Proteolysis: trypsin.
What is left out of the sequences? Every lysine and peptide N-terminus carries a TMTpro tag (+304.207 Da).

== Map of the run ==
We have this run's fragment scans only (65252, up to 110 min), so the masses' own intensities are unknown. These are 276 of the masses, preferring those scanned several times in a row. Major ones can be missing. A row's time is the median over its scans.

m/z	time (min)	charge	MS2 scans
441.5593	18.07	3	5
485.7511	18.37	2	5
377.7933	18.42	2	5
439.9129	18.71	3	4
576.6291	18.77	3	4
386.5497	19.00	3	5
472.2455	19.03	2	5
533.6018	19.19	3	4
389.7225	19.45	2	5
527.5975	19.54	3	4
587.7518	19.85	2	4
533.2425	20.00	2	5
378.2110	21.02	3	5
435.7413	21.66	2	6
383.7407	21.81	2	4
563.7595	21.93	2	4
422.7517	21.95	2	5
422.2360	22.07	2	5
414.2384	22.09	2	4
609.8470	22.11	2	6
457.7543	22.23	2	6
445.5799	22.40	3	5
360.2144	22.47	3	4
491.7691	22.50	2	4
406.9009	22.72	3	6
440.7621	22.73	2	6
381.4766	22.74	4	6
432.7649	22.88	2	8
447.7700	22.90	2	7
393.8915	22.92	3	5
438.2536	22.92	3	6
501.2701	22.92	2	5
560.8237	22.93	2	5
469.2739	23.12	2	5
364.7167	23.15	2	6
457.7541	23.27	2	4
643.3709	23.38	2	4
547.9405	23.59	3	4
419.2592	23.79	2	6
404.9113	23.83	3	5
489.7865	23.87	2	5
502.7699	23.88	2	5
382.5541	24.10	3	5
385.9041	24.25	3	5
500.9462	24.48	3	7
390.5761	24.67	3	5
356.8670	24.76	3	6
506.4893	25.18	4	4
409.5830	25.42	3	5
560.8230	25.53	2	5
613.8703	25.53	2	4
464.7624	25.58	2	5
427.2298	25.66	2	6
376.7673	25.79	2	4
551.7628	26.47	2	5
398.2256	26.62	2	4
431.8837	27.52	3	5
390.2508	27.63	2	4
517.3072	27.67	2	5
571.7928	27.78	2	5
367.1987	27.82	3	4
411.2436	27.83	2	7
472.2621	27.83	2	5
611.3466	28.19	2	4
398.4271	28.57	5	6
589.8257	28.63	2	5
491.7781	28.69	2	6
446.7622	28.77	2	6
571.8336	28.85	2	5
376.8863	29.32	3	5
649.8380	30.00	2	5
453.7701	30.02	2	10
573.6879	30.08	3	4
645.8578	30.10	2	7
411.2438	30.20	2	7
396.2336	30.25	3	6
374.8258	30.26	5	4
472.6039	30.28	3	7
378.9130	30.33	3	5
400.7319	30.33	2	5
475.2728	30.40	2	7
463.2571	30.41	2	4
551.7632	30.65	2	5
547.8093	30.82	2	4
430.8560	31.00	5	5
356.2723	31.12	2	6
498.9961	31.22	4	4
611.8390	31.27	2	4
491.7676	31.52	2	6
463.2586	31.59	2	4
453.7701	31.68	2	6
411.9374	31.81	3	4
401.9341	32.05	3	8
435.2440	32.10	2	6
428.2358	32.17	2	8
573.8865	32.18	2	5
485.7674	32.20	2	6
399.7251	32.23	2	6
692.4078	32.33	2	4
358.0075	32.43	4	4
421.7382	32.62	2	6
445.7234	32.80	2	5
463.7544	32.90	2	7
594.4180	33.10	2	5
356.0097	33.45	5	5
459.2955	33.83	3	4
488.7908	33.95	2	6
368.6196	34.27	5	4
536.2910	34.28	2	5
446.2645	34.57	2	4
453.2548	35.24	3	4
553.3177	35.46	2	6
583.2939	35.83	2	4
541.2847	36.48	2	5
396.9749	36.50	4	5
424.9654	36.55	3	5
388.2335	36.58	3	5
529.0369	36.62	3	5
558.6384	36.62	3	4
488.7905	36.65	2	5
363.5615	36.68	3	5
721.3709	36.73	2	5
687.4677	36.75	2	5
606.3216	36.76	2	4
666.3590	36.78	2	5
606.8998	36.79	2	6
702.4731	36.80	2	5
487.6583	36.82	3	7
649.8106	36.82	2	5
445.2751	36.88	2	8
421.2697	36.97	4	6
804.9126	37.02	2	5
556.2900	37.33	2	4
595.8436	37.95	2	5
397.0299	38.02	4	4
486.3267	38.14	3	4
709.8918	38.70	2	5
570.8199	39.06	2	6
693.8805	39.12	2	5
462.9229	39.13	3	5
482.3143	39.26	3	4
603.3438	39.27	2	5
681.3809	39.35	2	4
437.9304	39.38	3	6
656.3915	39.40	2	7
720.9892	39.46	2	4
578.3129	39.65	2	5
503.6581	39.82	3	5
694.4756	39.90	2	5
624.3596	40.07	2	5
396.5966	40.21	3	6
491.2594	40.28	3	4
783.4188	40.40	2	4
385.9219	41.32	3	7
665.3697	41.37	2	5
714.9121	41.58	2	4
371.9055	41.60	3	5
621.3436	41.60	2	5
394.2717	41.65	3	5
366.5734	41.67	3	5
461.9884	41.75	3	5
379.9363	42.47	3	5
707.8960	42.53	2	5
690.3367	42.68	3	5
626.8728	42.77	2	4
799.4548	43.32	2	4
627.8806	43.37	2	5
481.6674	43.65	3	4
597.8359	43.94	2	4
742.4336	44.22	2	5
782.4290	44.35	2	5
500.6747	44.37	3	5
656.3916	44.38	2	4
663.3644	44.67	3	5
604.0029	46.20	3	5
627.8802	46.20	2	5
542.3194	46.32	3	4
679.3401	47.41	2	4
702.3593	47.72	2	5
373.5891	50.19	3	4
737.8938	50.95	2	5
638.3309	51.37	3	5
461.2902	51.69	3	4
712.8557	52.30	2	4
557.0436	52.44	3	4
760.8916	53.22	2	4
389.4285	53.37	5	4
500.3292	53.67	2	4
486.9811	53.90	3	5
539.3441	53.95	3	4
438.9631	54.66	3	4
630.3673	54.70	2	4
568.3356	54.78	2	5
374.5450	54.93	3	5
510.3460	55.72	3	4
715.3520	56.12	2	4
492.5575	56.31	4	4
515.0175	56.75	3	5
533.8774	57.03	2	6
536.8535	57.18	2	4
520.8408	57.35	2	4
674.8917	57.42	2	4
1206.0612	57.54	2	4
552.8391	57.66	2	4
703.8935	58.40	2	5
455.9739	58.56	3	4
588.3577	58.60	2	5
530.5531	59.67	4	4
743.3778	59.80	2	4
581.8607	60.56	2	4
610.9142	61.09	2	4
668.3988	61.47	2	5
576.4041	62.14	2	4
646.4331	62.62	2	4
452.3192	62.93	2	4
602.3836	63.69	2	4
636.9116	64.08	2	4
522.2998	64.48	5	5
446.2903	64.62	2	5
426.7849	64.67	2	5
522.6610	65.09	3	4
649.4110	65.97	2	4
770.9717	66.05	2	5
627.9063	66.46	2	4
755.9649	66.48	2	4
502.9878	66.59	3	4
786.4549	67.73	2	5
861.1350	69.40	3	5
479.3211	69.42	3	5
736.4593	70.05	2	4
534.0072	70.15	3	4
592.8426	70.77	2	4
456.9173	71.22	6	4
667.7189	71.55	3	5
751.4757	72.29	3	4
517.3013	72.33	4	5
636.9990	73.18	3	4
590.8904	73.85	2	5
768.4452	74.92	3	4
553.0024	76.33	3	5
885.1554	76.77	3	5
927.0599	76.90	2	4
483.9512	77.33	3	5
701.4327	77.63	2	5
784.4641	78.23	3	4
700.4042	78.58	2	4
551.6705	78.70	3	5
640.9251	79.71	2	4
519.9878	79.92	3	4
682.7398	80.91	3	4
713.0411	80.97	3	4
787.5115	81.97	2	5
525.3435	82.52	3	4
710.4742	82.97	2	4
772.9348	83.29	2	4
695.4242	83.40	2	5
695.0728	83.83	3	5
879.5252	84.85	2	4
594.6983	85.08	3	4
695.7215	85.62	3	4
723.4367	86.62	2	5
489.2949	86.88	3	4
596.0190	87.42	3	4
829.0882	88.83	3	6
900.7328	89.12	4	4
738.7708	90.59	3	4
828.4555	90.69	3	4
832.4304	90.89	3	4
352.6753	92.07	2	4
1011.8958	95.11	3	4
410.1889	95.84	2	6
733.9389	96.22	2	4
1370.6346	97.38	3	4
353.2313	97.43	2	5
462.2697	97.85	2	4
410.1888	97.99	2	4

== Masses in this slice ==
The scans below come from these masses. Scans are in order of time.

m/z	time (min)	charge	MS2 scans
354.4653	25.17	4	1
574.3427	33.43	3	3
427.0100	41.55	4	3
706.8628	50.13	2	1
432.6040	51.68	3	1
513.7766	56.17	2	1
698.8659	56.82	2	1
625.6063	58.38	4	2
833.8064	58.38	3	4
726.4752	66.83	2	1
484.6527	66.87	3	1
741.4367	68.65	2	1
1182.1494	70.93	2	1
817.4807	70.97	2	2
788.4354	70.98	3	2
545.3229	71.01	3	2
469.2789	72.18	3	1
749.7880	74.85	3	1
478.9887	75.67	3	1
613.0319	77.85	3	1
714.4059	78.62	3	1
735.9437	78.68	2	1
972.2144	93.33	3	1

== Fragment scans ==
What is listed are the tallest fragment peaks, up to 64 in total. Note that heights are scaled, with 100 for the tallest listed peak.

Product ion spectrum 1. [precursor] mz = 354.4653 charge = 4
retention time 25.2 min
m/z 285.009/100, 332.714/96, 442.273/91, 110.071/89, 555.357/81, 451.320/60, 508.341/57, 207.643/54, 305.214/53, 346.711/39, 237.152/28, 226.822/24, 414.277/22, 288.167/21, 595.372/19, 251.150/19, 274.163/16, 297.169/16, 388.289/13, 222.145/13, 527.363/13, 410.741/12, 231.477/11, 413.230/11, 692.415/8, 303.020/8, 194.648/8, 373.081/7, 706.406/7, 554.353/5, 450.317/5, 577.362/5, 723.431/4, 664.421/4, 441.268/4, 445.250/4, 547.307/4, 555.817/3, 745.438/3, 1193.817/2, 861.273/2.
Fragment matches: 451.320 -> y1 +K; 508.341 -> y2 +G; 595.372 -> y3 +S; 723.431 -> y4 +Q; 442.273 -> b1 +H; 555.357 -> b2 +L; 692.415 -> b3 +H; 346.711 -> b3 2+; 231.477 -> b3 3+; 410.741 -> b4 2+ +Q; 274.163 -> b4 3+; 577.362 -> y3-H2O; 706.406 -> y4-NH3; 445.250 -> b5-H2O 2+; 414.277 -> a1; 527.363 -> a2; 664.421 -> a3; 251.150 -> int. LH; 110.071 -> imm. H; 305.214 -> cleaved tag
Best match: HLHQSGK
Certainty: 99%
Also possible: none close

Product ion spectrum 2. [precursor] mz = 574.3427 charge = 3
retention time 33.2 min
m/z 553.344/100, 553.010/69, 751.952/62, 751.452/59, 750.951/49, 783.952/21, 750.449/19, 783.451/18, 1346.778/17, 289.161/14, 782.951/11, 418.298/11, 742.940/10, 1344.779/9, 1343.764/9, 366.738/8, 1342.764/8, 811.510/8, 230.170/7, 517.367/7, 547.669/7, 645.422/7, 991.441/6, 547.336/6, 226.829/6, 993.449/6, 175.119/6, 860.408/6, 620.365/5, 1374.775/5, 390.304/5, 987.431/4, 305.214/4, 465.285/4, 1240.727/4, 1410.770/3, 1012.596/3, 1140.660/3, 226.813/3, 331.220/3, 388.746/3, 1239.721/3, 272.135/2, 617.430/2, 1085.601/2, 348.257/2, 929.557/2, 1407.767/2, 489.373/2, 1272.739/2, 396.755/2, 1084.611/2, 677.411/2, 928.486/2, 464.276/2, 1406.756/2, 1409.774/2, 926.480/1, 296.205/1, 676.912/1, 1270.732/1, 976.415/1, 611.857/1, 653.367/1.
Fragment matches: 175.119 -> y1 +R; 396.755 -> y4 2+ +ANK; 929.557 -> y5 +H; 465.285 -> y5 2+; 418.298 -> b1 +I; 517.367 -> b2 +V; 645.422 -> b3 +Q; 1012.596 -> y6-CH4SO; 1140.660 -> y7-CH4SO; 1239.721 -> y8-CH4SO; 390.304 -> a1; 489.373 -> a2; 617.430 -> a3; 553.010 -> precursor-CH4SO 3+; 305.214 -> cleaved tag; 553.344 -> precursor-CH4SO 3+ isotope; 1240.727 -> y8-CH4SO isotope
Best match: IVQM(ox)HANKR
Certainty: 80%
Also possible: IVQM(ox)HAKNR (10%)
The order of two neighbouring residues is in doubt.

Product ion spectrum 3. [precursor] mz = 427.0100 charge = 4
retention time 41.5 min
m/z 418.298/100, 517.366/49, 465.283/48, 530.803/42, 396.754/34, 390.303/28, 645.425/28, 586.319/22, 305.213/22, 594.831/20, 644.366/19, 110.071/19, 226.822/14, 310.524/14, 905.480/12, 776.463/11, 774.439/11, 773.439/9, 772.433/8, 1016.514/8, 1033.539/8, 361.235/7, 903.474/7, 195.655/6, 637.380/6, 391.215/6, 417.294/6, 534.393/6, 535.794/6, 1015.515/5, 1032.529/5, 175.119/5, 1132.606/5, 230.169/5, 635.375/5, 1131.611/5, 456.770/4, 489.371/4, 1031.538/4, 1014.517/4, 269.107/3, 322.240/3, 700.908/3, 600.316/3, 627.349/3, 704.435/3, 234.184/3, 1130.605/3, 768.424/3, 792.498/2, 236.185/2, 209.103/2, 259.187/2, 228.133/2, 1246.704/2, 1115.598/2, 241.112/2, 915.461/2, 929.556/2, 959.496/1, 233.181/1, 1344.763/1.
Fragment matches: 175.119 -> y1 +R; 361.235 -> y3 2+ +NK; 792.498 -> y4 +A; 396.754 -> y4 2+; 929.556 -> y5 +H; 465.283 -> y5 2+; 310.524 -> y5 3+; 530.803 -> y6 2+ +M; 594.831 -> y7 2+ +Q; 644.366 -> y8 2+ +V; 418.298 -> b1 +I; 517.366 -> b2 +V; 645.425 -> b3 +Q; 776.463 -> b4 +M; 704.435 -> y3-NH3; 456.770 -> y5-NH3 2+; 586.319 -> y7-NH3 2+; 390.303 -> a1; 489.371 -> a2; 209.103 -> int. HA; 228.133 -> int. VQ; 241.112 -> int. MH-CO; 269.107 -> int. MH; 110.071 -> imm. H; 305.213 -> cleaved tag
Best match: IVQMHANKR
Certainty: 99%
Also possible: none close

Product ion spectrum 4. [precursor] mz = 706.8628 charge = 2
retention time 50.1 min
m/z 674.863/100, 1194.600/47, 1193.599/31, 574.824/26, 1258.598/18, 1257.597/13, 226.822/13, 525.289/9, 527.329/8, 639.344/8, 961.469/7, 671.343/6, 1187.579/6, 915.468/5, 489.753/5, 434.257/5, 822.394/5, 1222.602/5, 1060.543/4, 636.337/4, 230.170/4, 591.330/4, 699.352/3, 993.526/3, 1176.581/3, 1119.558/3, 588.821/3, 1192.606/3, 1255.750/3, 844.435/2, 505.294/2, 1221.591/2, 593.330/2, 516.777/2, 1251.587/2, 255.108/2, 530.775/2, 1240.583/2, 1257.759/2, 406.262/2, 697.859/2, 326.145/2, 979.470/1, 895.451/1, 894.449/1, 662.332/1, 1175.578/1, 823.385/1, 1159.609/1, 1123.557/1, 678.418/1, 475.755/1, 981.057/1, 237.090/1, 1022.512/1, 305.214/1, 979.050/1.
Fragment matches: 237.090 -> y2 +M(ox)A; 591.330 -> y5 +RVV; 979.470 -> y9; 434.257 -> b1 +E; 505.294 -> b2 +A; 636.337 -> b3 +M; 822.394 -> b5 +AD; 489.753 -> b6 2+ +R; 588.821 -> b8 2+ +VV; 662.332 -> b9 2+ +M(ox); 527.329 -> y5-CH4SO; 844.435 -> y8-CH4SO; 915.468 -> y9-CH4SO; 961.469 -> b6-NH3; 1060.543 -> b7-NH3; 530.775 -> b7-NH3 2+; 1159.609 -> b8-NH3; 406.262 -> a1; 674.863 -> precursor-CH4SO 2+; 697.859 -> precursor-H2O 2+; 305.214 -> cleaved tag
Best match: EAMADRVVM(ox)A
Certainty: 90%
Also possible: none close

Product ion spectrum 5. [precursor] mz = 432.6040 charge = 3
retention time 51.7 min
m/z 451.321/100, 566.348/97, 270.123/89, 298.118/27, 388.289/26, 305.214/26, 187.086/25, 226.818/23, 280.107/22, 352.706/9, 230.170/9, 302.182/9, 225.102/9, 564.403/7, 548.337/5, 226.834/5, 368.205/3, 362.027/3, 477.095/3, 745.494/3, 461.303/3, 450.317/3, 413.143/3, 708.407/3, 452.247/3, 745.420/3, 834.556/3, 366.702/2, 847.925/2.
Fragment matches: none
Best match: no confident match

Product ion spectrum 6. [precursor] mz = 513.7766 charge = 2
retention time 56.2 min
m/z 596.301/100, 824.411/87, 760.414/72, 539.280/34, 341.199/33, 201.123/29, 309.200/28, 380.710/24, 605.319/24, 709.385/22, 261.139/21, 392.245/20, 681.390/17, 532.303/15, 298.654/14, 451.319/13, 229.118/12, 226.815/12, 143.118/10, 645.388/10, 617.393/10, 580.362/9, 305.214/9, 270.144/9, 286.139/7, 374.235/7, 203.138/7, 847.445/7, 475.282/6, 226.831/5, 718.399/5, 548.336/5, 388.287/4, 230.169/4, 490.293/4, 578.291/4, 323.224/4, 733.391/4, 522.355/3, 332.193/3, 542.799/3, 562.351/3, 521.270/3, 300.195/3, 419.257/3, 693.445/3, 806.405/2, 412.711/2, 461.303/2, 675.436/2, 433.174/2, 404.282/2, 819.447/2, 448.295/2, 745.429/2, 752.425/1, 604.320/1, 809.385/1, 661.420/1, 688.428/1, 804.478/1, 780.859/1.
Fragment matches: 203.138 -> y2 +IA; 392.245 -> b1 +S; 539.280 -> b2 +M(ox); 596.301 -> b3 +G; 709.385 -> b4 +I; 824.411 -> b5 +D; 475.282 -> b2-CH4SO; 521.270 -> b2-H2O; 532.303 -> b3-CH4SO; 578.291 -> b3-H2O; 645.388 -> b4-CH4SO; 760.414 -> b5-CH4SO; 806.405 -> b5-H2O; 681.390 -> a4; 286.139 -> int. GID; 433.174 -> int. M(ox)GID; 305.214 -> cleaved tag
Best match: SM(ox)GIDIA
Certainty: 70%
Also possible: none close

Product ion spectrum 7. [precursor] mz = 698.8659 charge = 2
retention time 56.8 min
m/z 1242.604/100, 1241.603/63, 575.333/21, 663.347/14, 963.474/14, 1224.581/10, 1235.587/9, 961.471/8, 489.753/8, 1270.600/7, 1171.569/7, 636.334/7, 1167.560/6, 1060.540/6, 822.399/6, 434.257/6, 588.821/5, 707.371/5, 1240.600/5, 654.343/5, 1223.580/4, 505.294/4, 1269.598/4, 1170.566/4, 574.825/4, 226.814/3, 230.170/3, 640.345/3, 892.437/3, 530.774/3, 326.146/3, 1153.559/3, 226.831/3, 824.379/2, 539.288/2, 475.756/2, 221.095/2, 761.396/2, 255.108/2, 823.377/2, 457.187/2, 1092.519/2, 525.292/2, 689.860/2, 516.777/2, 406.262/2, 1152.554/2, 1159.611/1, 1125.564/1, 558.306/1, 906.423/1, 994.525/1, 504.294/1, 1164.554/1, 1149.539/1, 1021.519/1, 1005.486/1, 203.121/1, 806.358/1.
Compared with scan 4, this peptide measures about 15.99 Da lighter. Recurring here: scan 4's b1, b2, b3, b5, b6 2+ and b8 2+. Shifted by that mass, divided by the ion's charge: scan 4's b9 2+ to 654.343, y2 to 221.095, y5 to 575.333, y9 to 963.474.
Fragment matches: 221.095 -> y2 +MA; 575.333 -> y5 +RVV; 761.396 -> y7 +AD; 892.437 -> y8 +M; 963.474 -> y9 +A; 434.257 -> b1 +E; 505.294 -> b2 +A; 636.334 -> b3 +M; 707.371 -> b4 +A; 822.399 -> b5 +D; 489.753 -> b6 2+ +R; 539.288 -> b7 2+ +V; 588.821 -> b8 2+ +V; 654.343 -> b9 2+ +M; 558.306 -> y5-NH3; 961.471 -> b6-NH3; 1060.540 -> b7-NH3; 530.774 -> b7-NH3 2+; 1159.611 -> b8-NH3; 406.262 -> a1; 689.860 -> precursor-H2O 2+
Best match: EAMADRVVMA
Certainty: 99%
Also possible: none close

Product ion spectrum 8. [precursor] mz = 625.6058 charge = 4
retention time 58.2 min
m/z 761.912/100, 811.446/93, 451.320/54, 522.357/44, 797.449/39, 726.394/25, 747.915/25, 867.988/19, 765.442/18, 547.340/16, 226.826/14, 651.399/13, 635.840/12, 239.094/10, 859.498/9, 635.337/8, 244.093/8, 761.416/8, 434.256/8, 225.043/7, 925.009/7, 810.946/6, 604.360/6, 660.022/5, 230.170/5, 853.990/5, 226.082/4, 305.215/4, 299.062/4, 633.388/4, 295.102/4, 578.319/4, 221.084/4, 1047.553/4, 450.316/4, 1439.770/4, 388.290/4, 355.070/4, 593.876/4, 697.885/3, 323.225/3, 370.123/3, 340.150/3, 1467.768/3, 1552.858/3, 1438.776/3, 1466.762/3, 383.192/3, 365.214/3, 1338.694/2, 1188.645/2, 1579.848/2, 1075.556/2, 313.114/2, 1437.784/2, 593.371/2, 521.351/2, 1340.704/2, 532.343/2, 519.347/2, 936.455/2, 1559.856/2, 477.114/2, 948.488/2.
Fragment matches: 451.320 -> y1 +K; 522.357 -> y2 +A; 651.399 -> y3 +E; 765.442 -> y4 +N; 434.256 -> b1 +E; 547.340 -> b2 +L; 578.319 -> b7 2+; 697.885 -> b10 2+ +PAA; 726.394 -> b11 2+ +G; 761.912 -> b12 2+ +A; 811.446 -> b13 2+ +V; 867.988 -> b14 2+ +I; 925.009 -> b15 2+ +N; 633.388 -> y3-H2O; 519.347 -> a2; 226.082 -> int. NE-H2O; 244.093 -> int. NE; 305.215 -> cleaved tag
Best match: ELPPEERPAAGAVINEAK
Certainty: 99%
Also possible: none close

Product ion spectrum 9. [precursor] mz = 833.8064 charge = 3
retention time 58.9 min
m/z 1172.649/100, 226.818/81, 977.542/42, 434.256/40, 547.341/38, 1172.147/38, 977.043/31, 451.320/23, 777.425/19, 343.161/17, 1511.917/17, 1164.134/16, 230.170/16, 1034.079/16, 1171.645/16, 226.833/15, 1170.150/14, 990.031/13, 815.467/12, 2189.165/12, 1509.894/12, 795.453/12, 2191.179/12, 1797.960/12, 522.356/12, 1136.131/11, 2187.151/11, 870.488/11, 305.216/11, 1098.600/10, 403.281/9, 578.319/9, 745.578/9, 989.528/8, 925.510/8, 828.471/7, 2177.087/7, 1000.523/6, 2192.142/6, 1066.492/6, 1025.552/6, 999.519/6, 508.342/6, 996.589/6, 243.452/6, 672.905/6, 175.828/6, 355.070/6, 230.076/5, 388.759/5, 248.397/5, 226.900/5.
The same neutral mass as scan 8, at another charge. The peaks in common include that scan's b1, b2, b7 2+, y1 and y2.
Fragment matches: 451.320 -> y1 +K; 522.356 -> y2 +A; 815.467 -> y13 2+; 977.043 -> y16 2+ +PPE; 434.256 -> b1 +E; 547.341 -> b2 +L; 870.488 -> b5 +PPE; 999.519 -> b6 +E; 578.319 -> b7 2+ +R; 989.528 -> b16 2+; 305.216 -> cleaved tag; 977.542 -> y16 2+ isotope; 990.031 -> b16 2+ isotope; 1000.523 -> b6 isotope
Best match: ELPPEERPAAGAVINEAK
Certainty: 90%
Also possible: none close

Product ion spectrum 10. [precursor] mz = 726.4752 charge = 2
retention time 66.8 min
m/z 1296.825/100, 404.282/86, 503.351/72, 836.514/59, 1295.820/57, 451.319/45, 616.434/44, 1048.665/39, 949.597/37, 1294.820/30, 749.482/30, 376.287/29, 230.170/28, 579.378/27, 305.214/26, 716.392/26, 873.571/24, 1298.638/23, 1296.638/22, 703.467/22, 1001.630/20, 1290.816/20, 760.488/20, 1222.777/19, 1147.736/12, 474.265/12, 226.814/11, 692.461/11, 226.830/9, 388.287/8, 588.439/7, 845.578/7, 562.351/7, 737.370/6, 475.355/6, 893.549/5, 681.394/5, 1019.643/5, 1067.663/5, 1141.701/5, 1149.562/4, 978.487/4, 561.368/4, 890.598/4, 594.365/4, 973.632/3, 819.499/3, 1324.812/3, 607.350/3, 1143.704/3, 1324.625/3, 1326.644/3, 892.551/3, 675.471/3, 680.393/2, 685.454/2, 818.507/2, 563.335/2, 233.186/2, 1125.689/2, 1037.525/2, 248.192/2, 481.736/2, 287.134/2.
Fragment matches: 451.319 -> y1 +K; 579.378 -> y2 +Q; 692.461 -> y3 +L; 749.482 -> y4 +G; 836.514 -> y5 +S; 949.597 -> y6 +I; 1048.665 -> y7 +V; 404.282 -> b1 +V; 503.351 -> b2 +V; 616.434 -> b3 +I; 703.467 -> b4 +S; 760.488 -> b5 +G; 873.571 -> b6 +L; 1001.630 -> b7 +Q; 561.368 -> y2-H2O; 562.351 -> y2-NH3; 818.507 -> y5-H2O; 685.454 -> b4-H2O; 376.287 -> a1; 475.355 -> a2; 588.439 -> a3; 675.471 -> a4; 845.578 -> a6; 973.632 -> a7; 305.214 -> cleaved tag
Best match: VVISGLQK
Certainty: 99%
Also possible: none close
Looks chimeric with: GNFDLEGLER/2 at m/z 727.38, with 474.265 -> y4; 716.392 -> y6; 978.487 -> y8; 1037.525 -> b7

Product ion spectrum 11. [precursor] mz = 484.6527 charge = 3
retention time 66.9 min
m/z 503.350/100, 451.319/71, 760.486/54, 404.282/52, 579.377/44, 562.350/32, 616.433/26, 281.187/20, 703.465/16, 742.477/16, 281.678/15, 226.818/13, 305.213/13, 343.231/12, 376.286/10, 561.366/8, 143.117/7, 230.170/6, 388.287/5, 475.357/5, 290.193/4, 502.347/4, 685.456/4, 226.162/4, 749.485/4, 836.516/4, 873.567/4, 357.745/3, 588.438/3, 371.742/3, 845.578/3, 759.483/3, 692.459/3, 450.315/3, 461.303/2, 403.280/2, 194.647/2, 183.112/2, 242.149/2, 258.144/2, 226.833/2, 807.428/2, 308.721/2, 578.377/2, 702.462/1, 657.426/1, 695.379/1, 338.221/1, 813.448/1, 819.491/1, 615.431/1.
Same neutral mass as scan 10, in a different charge state and at about the same time. The peaks in common include that scan's b4, b5, b6, y1, y2, y3, y4 and y5.
Fragment matches: 451.319 -> y1 +K; 226.162 -> y1 2+; 579.377 -> y2 +Q; 290.193 -> y2 2+; 692.459 -> y3 +L; 749.485 -> y4 +G; 836.516 -> y5 +S; 404.282 -> b1 +V; 503.350 -> b2 +V; 616.433 -> b3 +I; 703.465 -> b4 +S; 760.486 -> b5 +G; 873.567 -> b6 +L; 561.366 -> y2-H2O; 562.350 -> y2-NH3; 281.678 -> y2-NH3 2+; 338.221 -> y3-NH3 2+; 819.491 -> y5-NH3; 685.456 -> b4-H2O; 742.477 -> b5-H2O; 376.286 -> a1; 475.357 -> a2; 588.438 -> a3; 845.578 -> a6; 242.149 -> int. LQ; 258.144 -> int. ISG; 305.213 -> cleaved tag
Best match: VVISGLQK
Certainty: 99%
Also possible: none close

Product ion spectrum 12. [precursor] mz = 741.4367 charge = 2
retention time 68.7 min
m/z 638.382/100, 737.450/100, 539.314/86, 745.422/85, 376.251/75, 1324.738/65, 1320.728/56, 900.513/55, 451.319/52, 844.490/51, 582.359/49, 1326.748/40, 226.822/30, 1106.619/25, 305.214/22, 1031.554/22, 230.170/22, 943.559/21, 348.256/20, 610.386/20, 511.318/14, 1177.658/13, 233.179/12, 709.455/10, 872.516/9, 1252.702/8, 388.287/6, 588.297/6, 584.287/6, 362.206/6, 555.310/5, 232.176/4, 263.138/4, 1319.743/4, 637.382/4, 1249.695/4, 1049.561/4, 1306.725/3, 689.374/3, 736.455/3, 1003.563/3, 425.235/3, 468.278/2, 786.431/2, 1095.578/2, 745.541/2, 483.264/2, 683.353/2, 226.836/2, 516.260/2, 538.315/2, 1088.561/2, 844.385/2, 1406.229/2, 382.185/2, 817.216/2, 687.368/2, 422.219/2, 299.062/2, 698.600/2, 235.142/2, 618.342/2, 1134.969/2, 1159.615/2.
Fragment matches: 451.319 -> y1 +K; 582.359 -> y2 +M; 745.422 -> y3 +Y; 844.490 -> y4 +V; 943.559 -> y5 +V; 1106.619 -> y6 +Y; 376.251 -> b1 +A; 539.314 -> b2 +Y; 638.382 -> b3 +V; 737.450 -> b4 +V; 900.513 -> b5 +Y; 1031.554 -> b6 +M; 348.256 -> a1; 511.318 -> a2; 610.386 -> a3; 709.455 -> a4; 872.516 -> a5; 1003.563 -> a6; 235.142 -> int. YV-CO; 263.138 -> int. YV; 362.206 -> int. YVV; 305.214 -> cleaved tag
Best match: AYVVYMK
Certainty: 99%
Also possible: none close

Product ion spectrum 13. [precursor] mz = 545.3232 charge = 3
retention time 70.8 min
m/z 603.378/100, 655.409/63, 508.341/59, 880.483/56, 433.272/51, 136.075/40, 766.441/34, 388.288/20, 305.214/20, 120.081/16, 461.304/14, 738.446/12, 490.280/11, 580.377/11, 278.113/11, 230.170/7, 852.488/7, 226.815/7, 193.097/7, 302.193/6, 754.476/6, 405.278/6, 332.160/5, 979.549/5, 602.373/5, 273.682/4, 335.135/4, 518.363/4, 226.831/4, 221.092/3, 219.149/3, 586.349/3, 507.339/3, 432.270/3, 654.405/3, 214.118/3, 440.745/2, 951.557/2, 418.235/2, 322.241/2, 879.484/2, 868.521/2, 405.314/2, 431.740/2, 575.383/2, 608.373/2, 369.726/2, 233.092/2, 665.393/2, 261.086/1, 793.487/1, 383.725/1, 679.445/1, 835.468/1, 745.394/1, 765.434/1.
Fragment matches: 508.341 -> y2 +KG; 655.409 -> y3 +F; 754.476 -> y4 +V; 868.521 -> y5 +N; 433.272 -> b1 +Q; 603.378 -> b3 +LG; 766.441 -> b4 +Y; 880.483 -> b5 +N; 979.549 -> b6 +V; 586.349 -> b3-NH3; 405.278 -> a1; 518.363 -> a2; 575.383 -> a3; 738.446 -> a4; 852.488 -> a5; 951.557 -> a6; 193.097 -> int. GY-CO; 214.118 -> int. NV; 221.092 -> int. GY; 278.113 -> int. YN; 335.135 -> int. GYN; 580.377 -> int. FK; 679.445 -> int. VFK; 793.487 -> int. NVFK; 120.081 -> imm. F; 136.075 -> imm. Y; 305.214 -> cleaved tag
Best match: QLGYNVFKG
Certainty: 99%
Also possible: none close

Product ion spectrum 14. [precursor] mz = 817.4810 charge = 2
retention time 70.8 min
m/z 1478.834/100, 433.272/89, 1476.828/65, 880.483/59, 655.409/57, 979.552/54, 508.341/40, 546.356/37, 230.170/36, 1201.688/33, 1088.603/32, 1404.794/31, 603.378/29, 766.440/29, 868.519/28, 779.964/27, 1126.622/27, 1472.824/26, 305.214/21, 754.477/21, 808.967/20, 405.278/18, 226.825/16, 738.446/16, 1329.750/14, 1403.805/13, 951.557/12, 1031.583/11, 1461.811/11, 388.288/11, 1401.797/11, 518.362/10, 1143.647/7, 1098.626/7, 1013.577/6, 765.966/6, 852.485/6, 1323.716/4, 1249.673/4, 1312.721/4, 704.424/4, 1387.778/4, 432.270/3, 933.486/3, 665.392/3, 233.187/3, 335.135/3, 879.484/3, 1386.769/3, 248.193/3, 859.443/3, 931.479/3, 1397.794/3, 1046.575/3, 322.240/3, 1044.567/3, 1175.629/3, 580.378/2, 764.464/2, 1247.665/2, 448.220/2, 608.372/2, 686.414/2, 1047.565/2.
Same neutral mass as scan 13, in a different charge state and at about the same time. Shared peaks include that scan's b3, b4, b5, b6, y2, y3, y4 and y5.
Fragment matches: 508.341 -> y2 +KG; 655.409 -> y3 +F; 754.477 -> y4 +V; 868.519 -> y5 +N; 1031.583 -> y6 +Y; 1088.603 -> y7 +G; 1201.688 -> y8 +L; 433.272 -> b1 +Q; 546.356 -> b2 +L; 603.378 -> b3 +G; 766.440 -> b4 +Y; 880.483 -> b5 +N; 979.552 -> b6 +V; 1126.622 -> b7 +F; 779.964 -> b8 2+ +K; 405.278 -> a1; 518.362 -> a2; 738.446 -> a4; 852.485 -> a5; 951.557 -> a6; 1098.626 -> a7; 808.967 -> precursor-NH3 2+; 335.135 -> int. GYN; 448.220 -> int. LGYN; 580.378 -> int. FK; 305.214 -> cleaved tag
Best match: QLGYNVFKG
Certainty: 99%
Also possible: none close

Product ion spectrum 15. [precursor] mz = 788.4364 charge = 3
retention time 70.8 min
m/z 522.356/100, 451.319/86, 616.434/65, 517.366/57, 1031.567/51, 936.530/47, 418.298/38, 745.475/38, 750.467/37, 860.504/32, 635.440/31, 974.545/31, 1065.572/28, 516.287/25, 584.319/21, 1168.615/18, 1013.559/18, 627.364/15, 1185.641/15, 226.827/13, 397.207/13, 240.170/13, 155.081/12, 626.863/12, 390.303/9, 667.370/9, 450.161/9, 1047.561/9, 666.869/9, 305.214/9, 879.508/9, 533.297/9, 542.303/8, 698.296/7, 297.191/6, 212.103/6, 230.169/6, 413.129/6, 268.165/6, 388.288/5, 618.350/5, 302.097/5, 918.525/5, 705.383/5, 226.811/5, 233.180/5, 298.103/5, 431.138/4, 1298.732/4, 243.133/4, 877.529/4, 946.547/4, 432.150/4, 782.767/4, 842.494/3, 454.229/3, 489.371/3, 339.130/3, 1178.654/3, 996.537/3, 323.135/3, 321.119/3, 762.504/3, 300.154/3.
Fragment matches: 451.319 -> y1 +K; 522.356 -> y2 +A; 635.440 -> y3 +L; 750.467 -> y4 +D; 879.508 -> y5 +E; 936.530 -> y6 +G; 1065.572 -> y7 +E; 1178.654 -> y8 +I; 666.869 -> y10 2+ +PG; 418.298 -> b1 +I; 517.366 -> b2 +V; 616.434 -> b3 +V; 745.475 -> b4 +E; 860.504 -> b5 +D; 974.545 -> b6 +N; 1031.567 -> b7 +G; 1185.641 -> b9 +PG; 1298.732 -> b10 +I; 918.525 -> y6-H2O; 1047.561 -> y7-H2O; 842.494 -> b5-H2O; 1013.559 -> b7-H2O; 1168.615 -> b9-NH3; 390.303 -> a1; 489.371 -> a2; 946.547 -> a6; 155.081 -> int. GP; 212.103 -> int. GPG; 243.133 -> int. IE; 268.165 -> int. PGI; 300.154 -> int. GIE; 302.097 -> int. GED; 397.207 -> int. PGIE; 431.138 -> int. EGED; 454.229 -> int. PGIEG; 305.214 -> cleaved tag; 667.370 -> y10 2+ isotope
Best match: IVVEDNGPGIEGEDLAK
Certainty: 99%
Also possible: none close

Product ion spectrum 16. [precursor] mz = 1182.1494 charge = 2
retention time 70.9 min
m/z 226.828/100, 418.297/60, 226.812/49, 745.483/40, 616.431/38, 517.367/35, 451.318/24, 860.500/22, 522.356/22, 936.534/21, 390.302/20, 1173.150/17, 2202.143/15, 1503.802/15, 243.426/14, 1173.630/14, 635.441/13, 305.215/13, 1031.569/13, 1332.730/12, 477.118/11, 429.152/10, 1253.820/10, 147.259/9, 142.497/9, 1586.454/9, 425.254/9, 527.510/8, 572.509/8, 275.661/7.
Same neutral mass as scan 15, at another charge and at about the same time. The peaks in common include scan 15's b3, b4, b5, b7, y1, y2, y3 and y6.
Fragment matches: 451.318 -> y1 +K; 522.356 -> y2 +A; 635.441 -> y3 +L; 936.534 -> y6 +GED; 1332.730 -> y10; 1503.802 -> y12 +NG; 418.297 -> b1 +I; 517.367 -> b2 +V; 616.431 -> b3 +V; 745.483 -> b4 +E; 860.500 -> b5 +D; 1031.569 -> b7 +NG; 390.302 -> a1; 1173.150 -> precursor-H2O 2+; 1173.630 -> precursor-NH3 2+; 305.215 -> cleaved tag
Best match: IVVEDNGPGIEGEDLAK
Certainty: 99%
Also possible: none close

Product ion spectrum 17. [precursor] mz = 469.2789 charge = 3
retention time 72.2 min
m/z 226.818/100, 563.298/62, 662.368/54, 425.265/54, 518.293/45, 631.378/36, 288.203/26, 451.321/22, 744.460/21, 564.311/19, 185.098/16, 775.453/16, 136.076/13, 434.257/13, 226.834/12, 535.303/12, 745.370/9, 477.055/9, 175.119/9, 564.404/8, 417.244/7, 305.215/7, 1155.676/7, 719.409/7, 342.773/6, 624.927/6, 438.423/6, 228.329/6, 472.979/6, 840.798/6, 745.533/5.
Fragment matches: 175.119 -> y1 +R; 288.203 -> y2 +I; 417.244 -> y3 +E; 518.293 -> y4 +T; 631.378 -> y5 +L; 744.460 -> y6 +L; 434.257 -> b1 +E; 563.298 -> b2 +E; 662.368 -> b3 +V; 775.453 -> b4 +L; 535.303 -> a2; 305.215 -> cleaved tag
Best match: EEVLLTEIR
Certainty: 99%
Also possible: none close

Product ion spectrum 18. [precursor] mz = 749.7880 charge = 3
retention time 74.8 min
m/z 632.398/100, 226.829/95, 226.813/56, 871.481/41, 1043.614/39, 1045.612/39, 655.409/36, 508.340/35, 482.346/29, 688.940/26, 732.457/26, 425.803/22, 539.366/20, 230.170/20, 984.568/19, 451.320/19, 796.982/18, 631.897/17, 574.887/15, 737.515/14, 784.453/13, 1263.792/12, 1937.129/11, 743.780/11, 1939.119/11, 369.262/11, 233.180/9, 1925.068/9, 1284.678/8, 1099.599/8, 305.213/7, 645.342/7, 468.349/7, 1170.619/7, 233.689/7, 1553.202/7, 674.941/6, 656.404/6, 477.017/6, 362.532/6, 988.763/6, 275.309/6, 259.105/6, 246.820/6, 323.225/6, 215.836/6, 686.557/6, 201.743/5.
Fragment matches: 451.320 -> y1 +K; 508.340 -> y2 +G; 655.409 -> y3 +F; 784.453 -> y4 +E; 871.481 -> y5 +S; 984.568 -> y6 +I; 1099.599 -> y7 +D; 1284.678 -> y9 +NA; 737.515 -> b1 +K; 369.262 -> b1 2+; 425.803 -> b2 2+ +L; 482.346 -> b3 2+ +L; 539.366 -> b4 2+ +N; 574.887 -> b5 2+ +A; 1263.792 -> b6 +D; 632.398 -> b6 2+; 688.940 -> b7 2+ +I; 732.457 -> b8 2+ +S; 796.982 -> b9 2+ +E; 743.780 -> precursor-H2O 3+; 305.213 -> cleaved tag
Best match: KLLNADISEFGK
Certainty: 99%
Also possible: none close

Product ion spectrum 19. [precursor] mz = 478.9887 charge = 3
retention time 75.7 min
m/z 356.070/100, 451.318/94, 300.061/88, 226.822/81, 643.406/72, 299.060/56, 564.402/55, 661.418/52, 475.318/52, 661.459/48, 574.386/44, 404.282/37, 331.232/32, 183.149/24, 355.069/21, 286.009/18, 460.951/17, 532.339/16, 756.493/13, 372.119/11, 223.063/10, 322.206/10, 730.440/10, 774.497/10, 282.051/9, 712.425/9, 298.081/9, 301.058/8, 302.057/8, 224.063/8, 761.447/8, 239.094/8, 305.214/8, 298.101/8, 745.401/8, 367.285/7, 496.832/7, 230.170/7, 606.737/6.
Fragment matches: 451.318 -> y1 +K; 564.402 -> y2 +L; 661.459 -> y3 +P; 331.232 -> y3 2+; 404.282 -> b1 +V; 475.318 -> b2 +A; 574.386 -> b3 +V; 661.418 -> b4 +S; 774.497 -> b5 +I; 643.406 -> b4-H2O; 756.493 -> b5-H2O; 305.214 -> cleaved tag
Best match: VAVSIPLK
Certainty: 98%
Also possible: none close

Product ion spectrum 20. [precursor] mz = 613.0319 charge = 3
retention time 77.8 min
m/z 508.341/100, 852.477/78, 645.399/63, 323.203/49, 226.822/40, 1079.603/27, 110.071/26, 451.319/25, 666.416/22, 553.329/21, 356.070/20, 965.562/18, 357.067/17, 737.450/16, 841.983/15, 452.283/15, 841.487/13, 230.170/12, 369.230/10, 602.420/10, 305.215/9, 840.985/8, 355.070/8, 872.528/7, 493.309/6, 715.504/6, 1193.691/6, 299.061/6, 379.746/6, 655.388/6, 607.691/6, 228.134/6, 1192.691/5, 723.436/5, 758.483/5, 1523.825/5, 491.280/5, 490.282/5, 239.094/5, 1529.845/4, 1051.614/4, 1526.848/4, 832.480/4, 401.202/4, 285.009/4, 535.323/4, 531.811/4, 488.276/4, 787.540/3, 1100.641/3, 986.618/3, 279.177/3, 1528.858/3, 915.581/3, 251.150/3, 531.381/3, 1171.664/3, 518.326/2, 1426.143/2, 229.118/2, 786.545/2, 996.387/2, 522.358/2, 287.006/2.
Fragment matches: 451.319 -> y1 +K; 508.341 -> y2 +G; 645.399 -> y3 +H; 323.203 -> y3 2+; 758.483 -> y4 +I; 379.746 -> y4 2+; 872.528 -> y5 +N; 493.309 -> y6 2+ +L; 1100.641 -> y7 +D; 1171.664 -> y8 +A; 452.283 -> b1 +F; 553.329 -> b2 +T; 666.416 -> b3 +L; 737.450 -> b4 +A; 852.477 -> b5 +D; 965.562 -> b6 +L; 1079.603 -> b7 +N; 1192.691 -> b8 +I; 535.323 -> b2-H2O; 1051.614 -> a7; 228.134 -> int. LN; 229.118 -> int. DL; 251.150 -> int. IH; 401.202 -> int. TLAD; 110.071 -> imm. H; 305.215 -> cleaved tag; 1193.691 -> b8 isotope
Best match: FTLADLNIHGK
Certainty: 99%
Also possible: none close
Looks chimeric with: LLALAEPTSNAK/3 at m/z 612.71, with 522.358 -> y2; 531.381 -> b2; 602.420 -> b3; 715.504 -> b4; 723.436 -> y4; 786.545 -> b5; 915.581 -> b6

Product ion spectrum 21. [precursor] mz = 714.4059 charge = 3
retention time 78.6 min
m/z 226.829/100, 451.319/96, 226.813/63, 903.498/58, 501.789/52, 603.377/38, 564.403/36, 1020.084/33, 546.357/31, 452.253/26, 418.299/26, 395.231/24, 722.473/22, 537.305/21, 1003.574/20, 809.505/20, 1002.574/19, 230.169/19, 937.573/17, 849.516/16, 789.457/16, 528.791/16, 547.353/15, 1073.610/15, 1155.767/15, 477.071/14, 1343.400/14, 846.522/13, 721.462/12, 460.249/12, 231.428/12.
Fragment matches: 451.319 -> y1 +K; 564.403 -> y2 +I; 722.473 -> y4 +GT; 809.505 -> y5 +S; 937.573 -> y7 +GA; 418.299 -> b1 +I; 546.357 -> b2 +Q; 603.377 -> b3 +G; 789.457 -> b4 +W; 903.498 -> b5 +N; 1002.574 -> b6 +V; 1073.610 -> b7 +A; 1003.574 -> b6 isotope
Best match: IQGWNVAMGASGTIK
Certainty: 99%
Also possible: none close

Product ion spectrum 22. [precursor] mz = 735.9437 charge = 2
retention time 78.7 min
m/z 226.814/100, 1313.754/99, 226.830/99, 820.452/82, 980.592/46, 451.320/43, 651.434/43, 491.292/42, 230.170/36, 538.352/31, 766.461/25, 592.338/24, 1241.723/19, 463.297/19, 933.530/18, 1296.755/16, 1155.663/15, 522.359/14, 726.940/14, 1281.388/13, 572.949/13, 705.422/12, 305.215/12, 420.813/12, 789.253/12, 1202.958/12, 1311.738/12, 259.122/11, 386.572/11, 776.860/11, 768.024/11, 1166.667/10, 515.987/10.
Fragment matches: 451.320 -> y1 +K; 538.352 -> y2 +S; 651.434 -> y3 +L; 766.461 -> y4 +D; 980.592 -> y6 +TL; 491.292 -> b1 +W; 592.338 -> b2 +T; 705.422 -> b3 +L; 820.452 -> b4 +D; 933.530 -> b5 +L; 463.297 -> a1; 726.940 -> precursor-H2O 2+; 305.215 -> cleaved tag
Best match: WTLDLSK
Certainty: 99%
Also possible: none close

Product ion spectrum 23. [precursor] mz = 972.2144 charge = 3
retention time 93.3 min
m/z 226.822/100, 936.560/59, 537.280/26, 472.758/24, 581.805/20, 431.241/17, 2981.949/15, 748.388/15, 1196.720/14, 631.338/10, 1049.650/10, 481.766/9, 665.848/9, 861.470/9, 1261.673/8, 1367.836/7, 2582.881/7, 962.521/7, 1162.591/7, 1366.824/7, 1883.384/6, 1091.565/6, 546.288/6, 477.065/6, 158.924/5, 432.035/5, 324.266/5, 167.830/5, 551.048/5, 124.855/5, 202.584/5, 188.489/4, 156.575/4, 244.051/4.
Fragment matches: 936.560 -> y9; 1049.650 -> y10 +I; 1196.720 -> y11 +F; 1366.824 -> y13 +GL; 748.388 -> b6; 861.470 -> b7 +L; 962.521 -> b8 +T; 1091.565 -> b9 +E; 1162.591 -> b10 +A; 1261.673 -> b11 +V; 546.288 -> b3-NH3; 1367.836 -> y13 isotope
Best match: SNGGGALTEAVSLSGLFIPAGPIVQVR
Certainty: 90%
Also possible: none close

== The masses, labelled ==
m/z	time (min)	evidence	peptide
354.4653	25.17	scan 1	HLHQSGK
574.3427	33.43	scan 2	IVQM(ox)HANKR (uncertain)
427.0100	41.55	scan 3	IVQMHANKR
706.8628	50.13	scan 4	EAMADRVVM(ox)A
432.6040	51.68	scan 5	unlabelled
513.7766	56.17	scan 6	SM(ox)GIDIA (uncertain)
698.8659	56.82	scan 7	EAMADRVVMA
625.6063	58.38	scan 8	ELPPEERPAAGAVINEAK
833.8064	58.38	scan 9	ELPPEERPAAGAVINEAK
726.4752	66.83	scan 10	VVISGLQK
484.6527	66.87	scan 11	VVISGLQK
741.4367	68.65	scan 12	AYVVYMK
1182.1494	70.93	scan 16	IVVEDNGPGIEGEDLAK
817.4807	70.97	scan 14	QLGYNVFKG
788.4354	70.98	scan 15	IVVEDNGPGIEGEDLAK
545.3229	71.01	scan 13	QLGYNVFKG
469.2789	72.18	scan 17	EEVLLTEIR
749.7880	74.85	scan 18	KLLNADISEFGK
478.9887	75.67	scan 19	VAVSIPLK
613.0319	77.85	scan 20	FTLADLNIHGK
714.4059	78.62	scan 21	IQGWNVAMGASGTIK
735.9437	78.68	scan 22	WTLDLSK
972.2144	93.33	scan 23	SNGGGALTEAVSLSGLFIPAGPIVQVR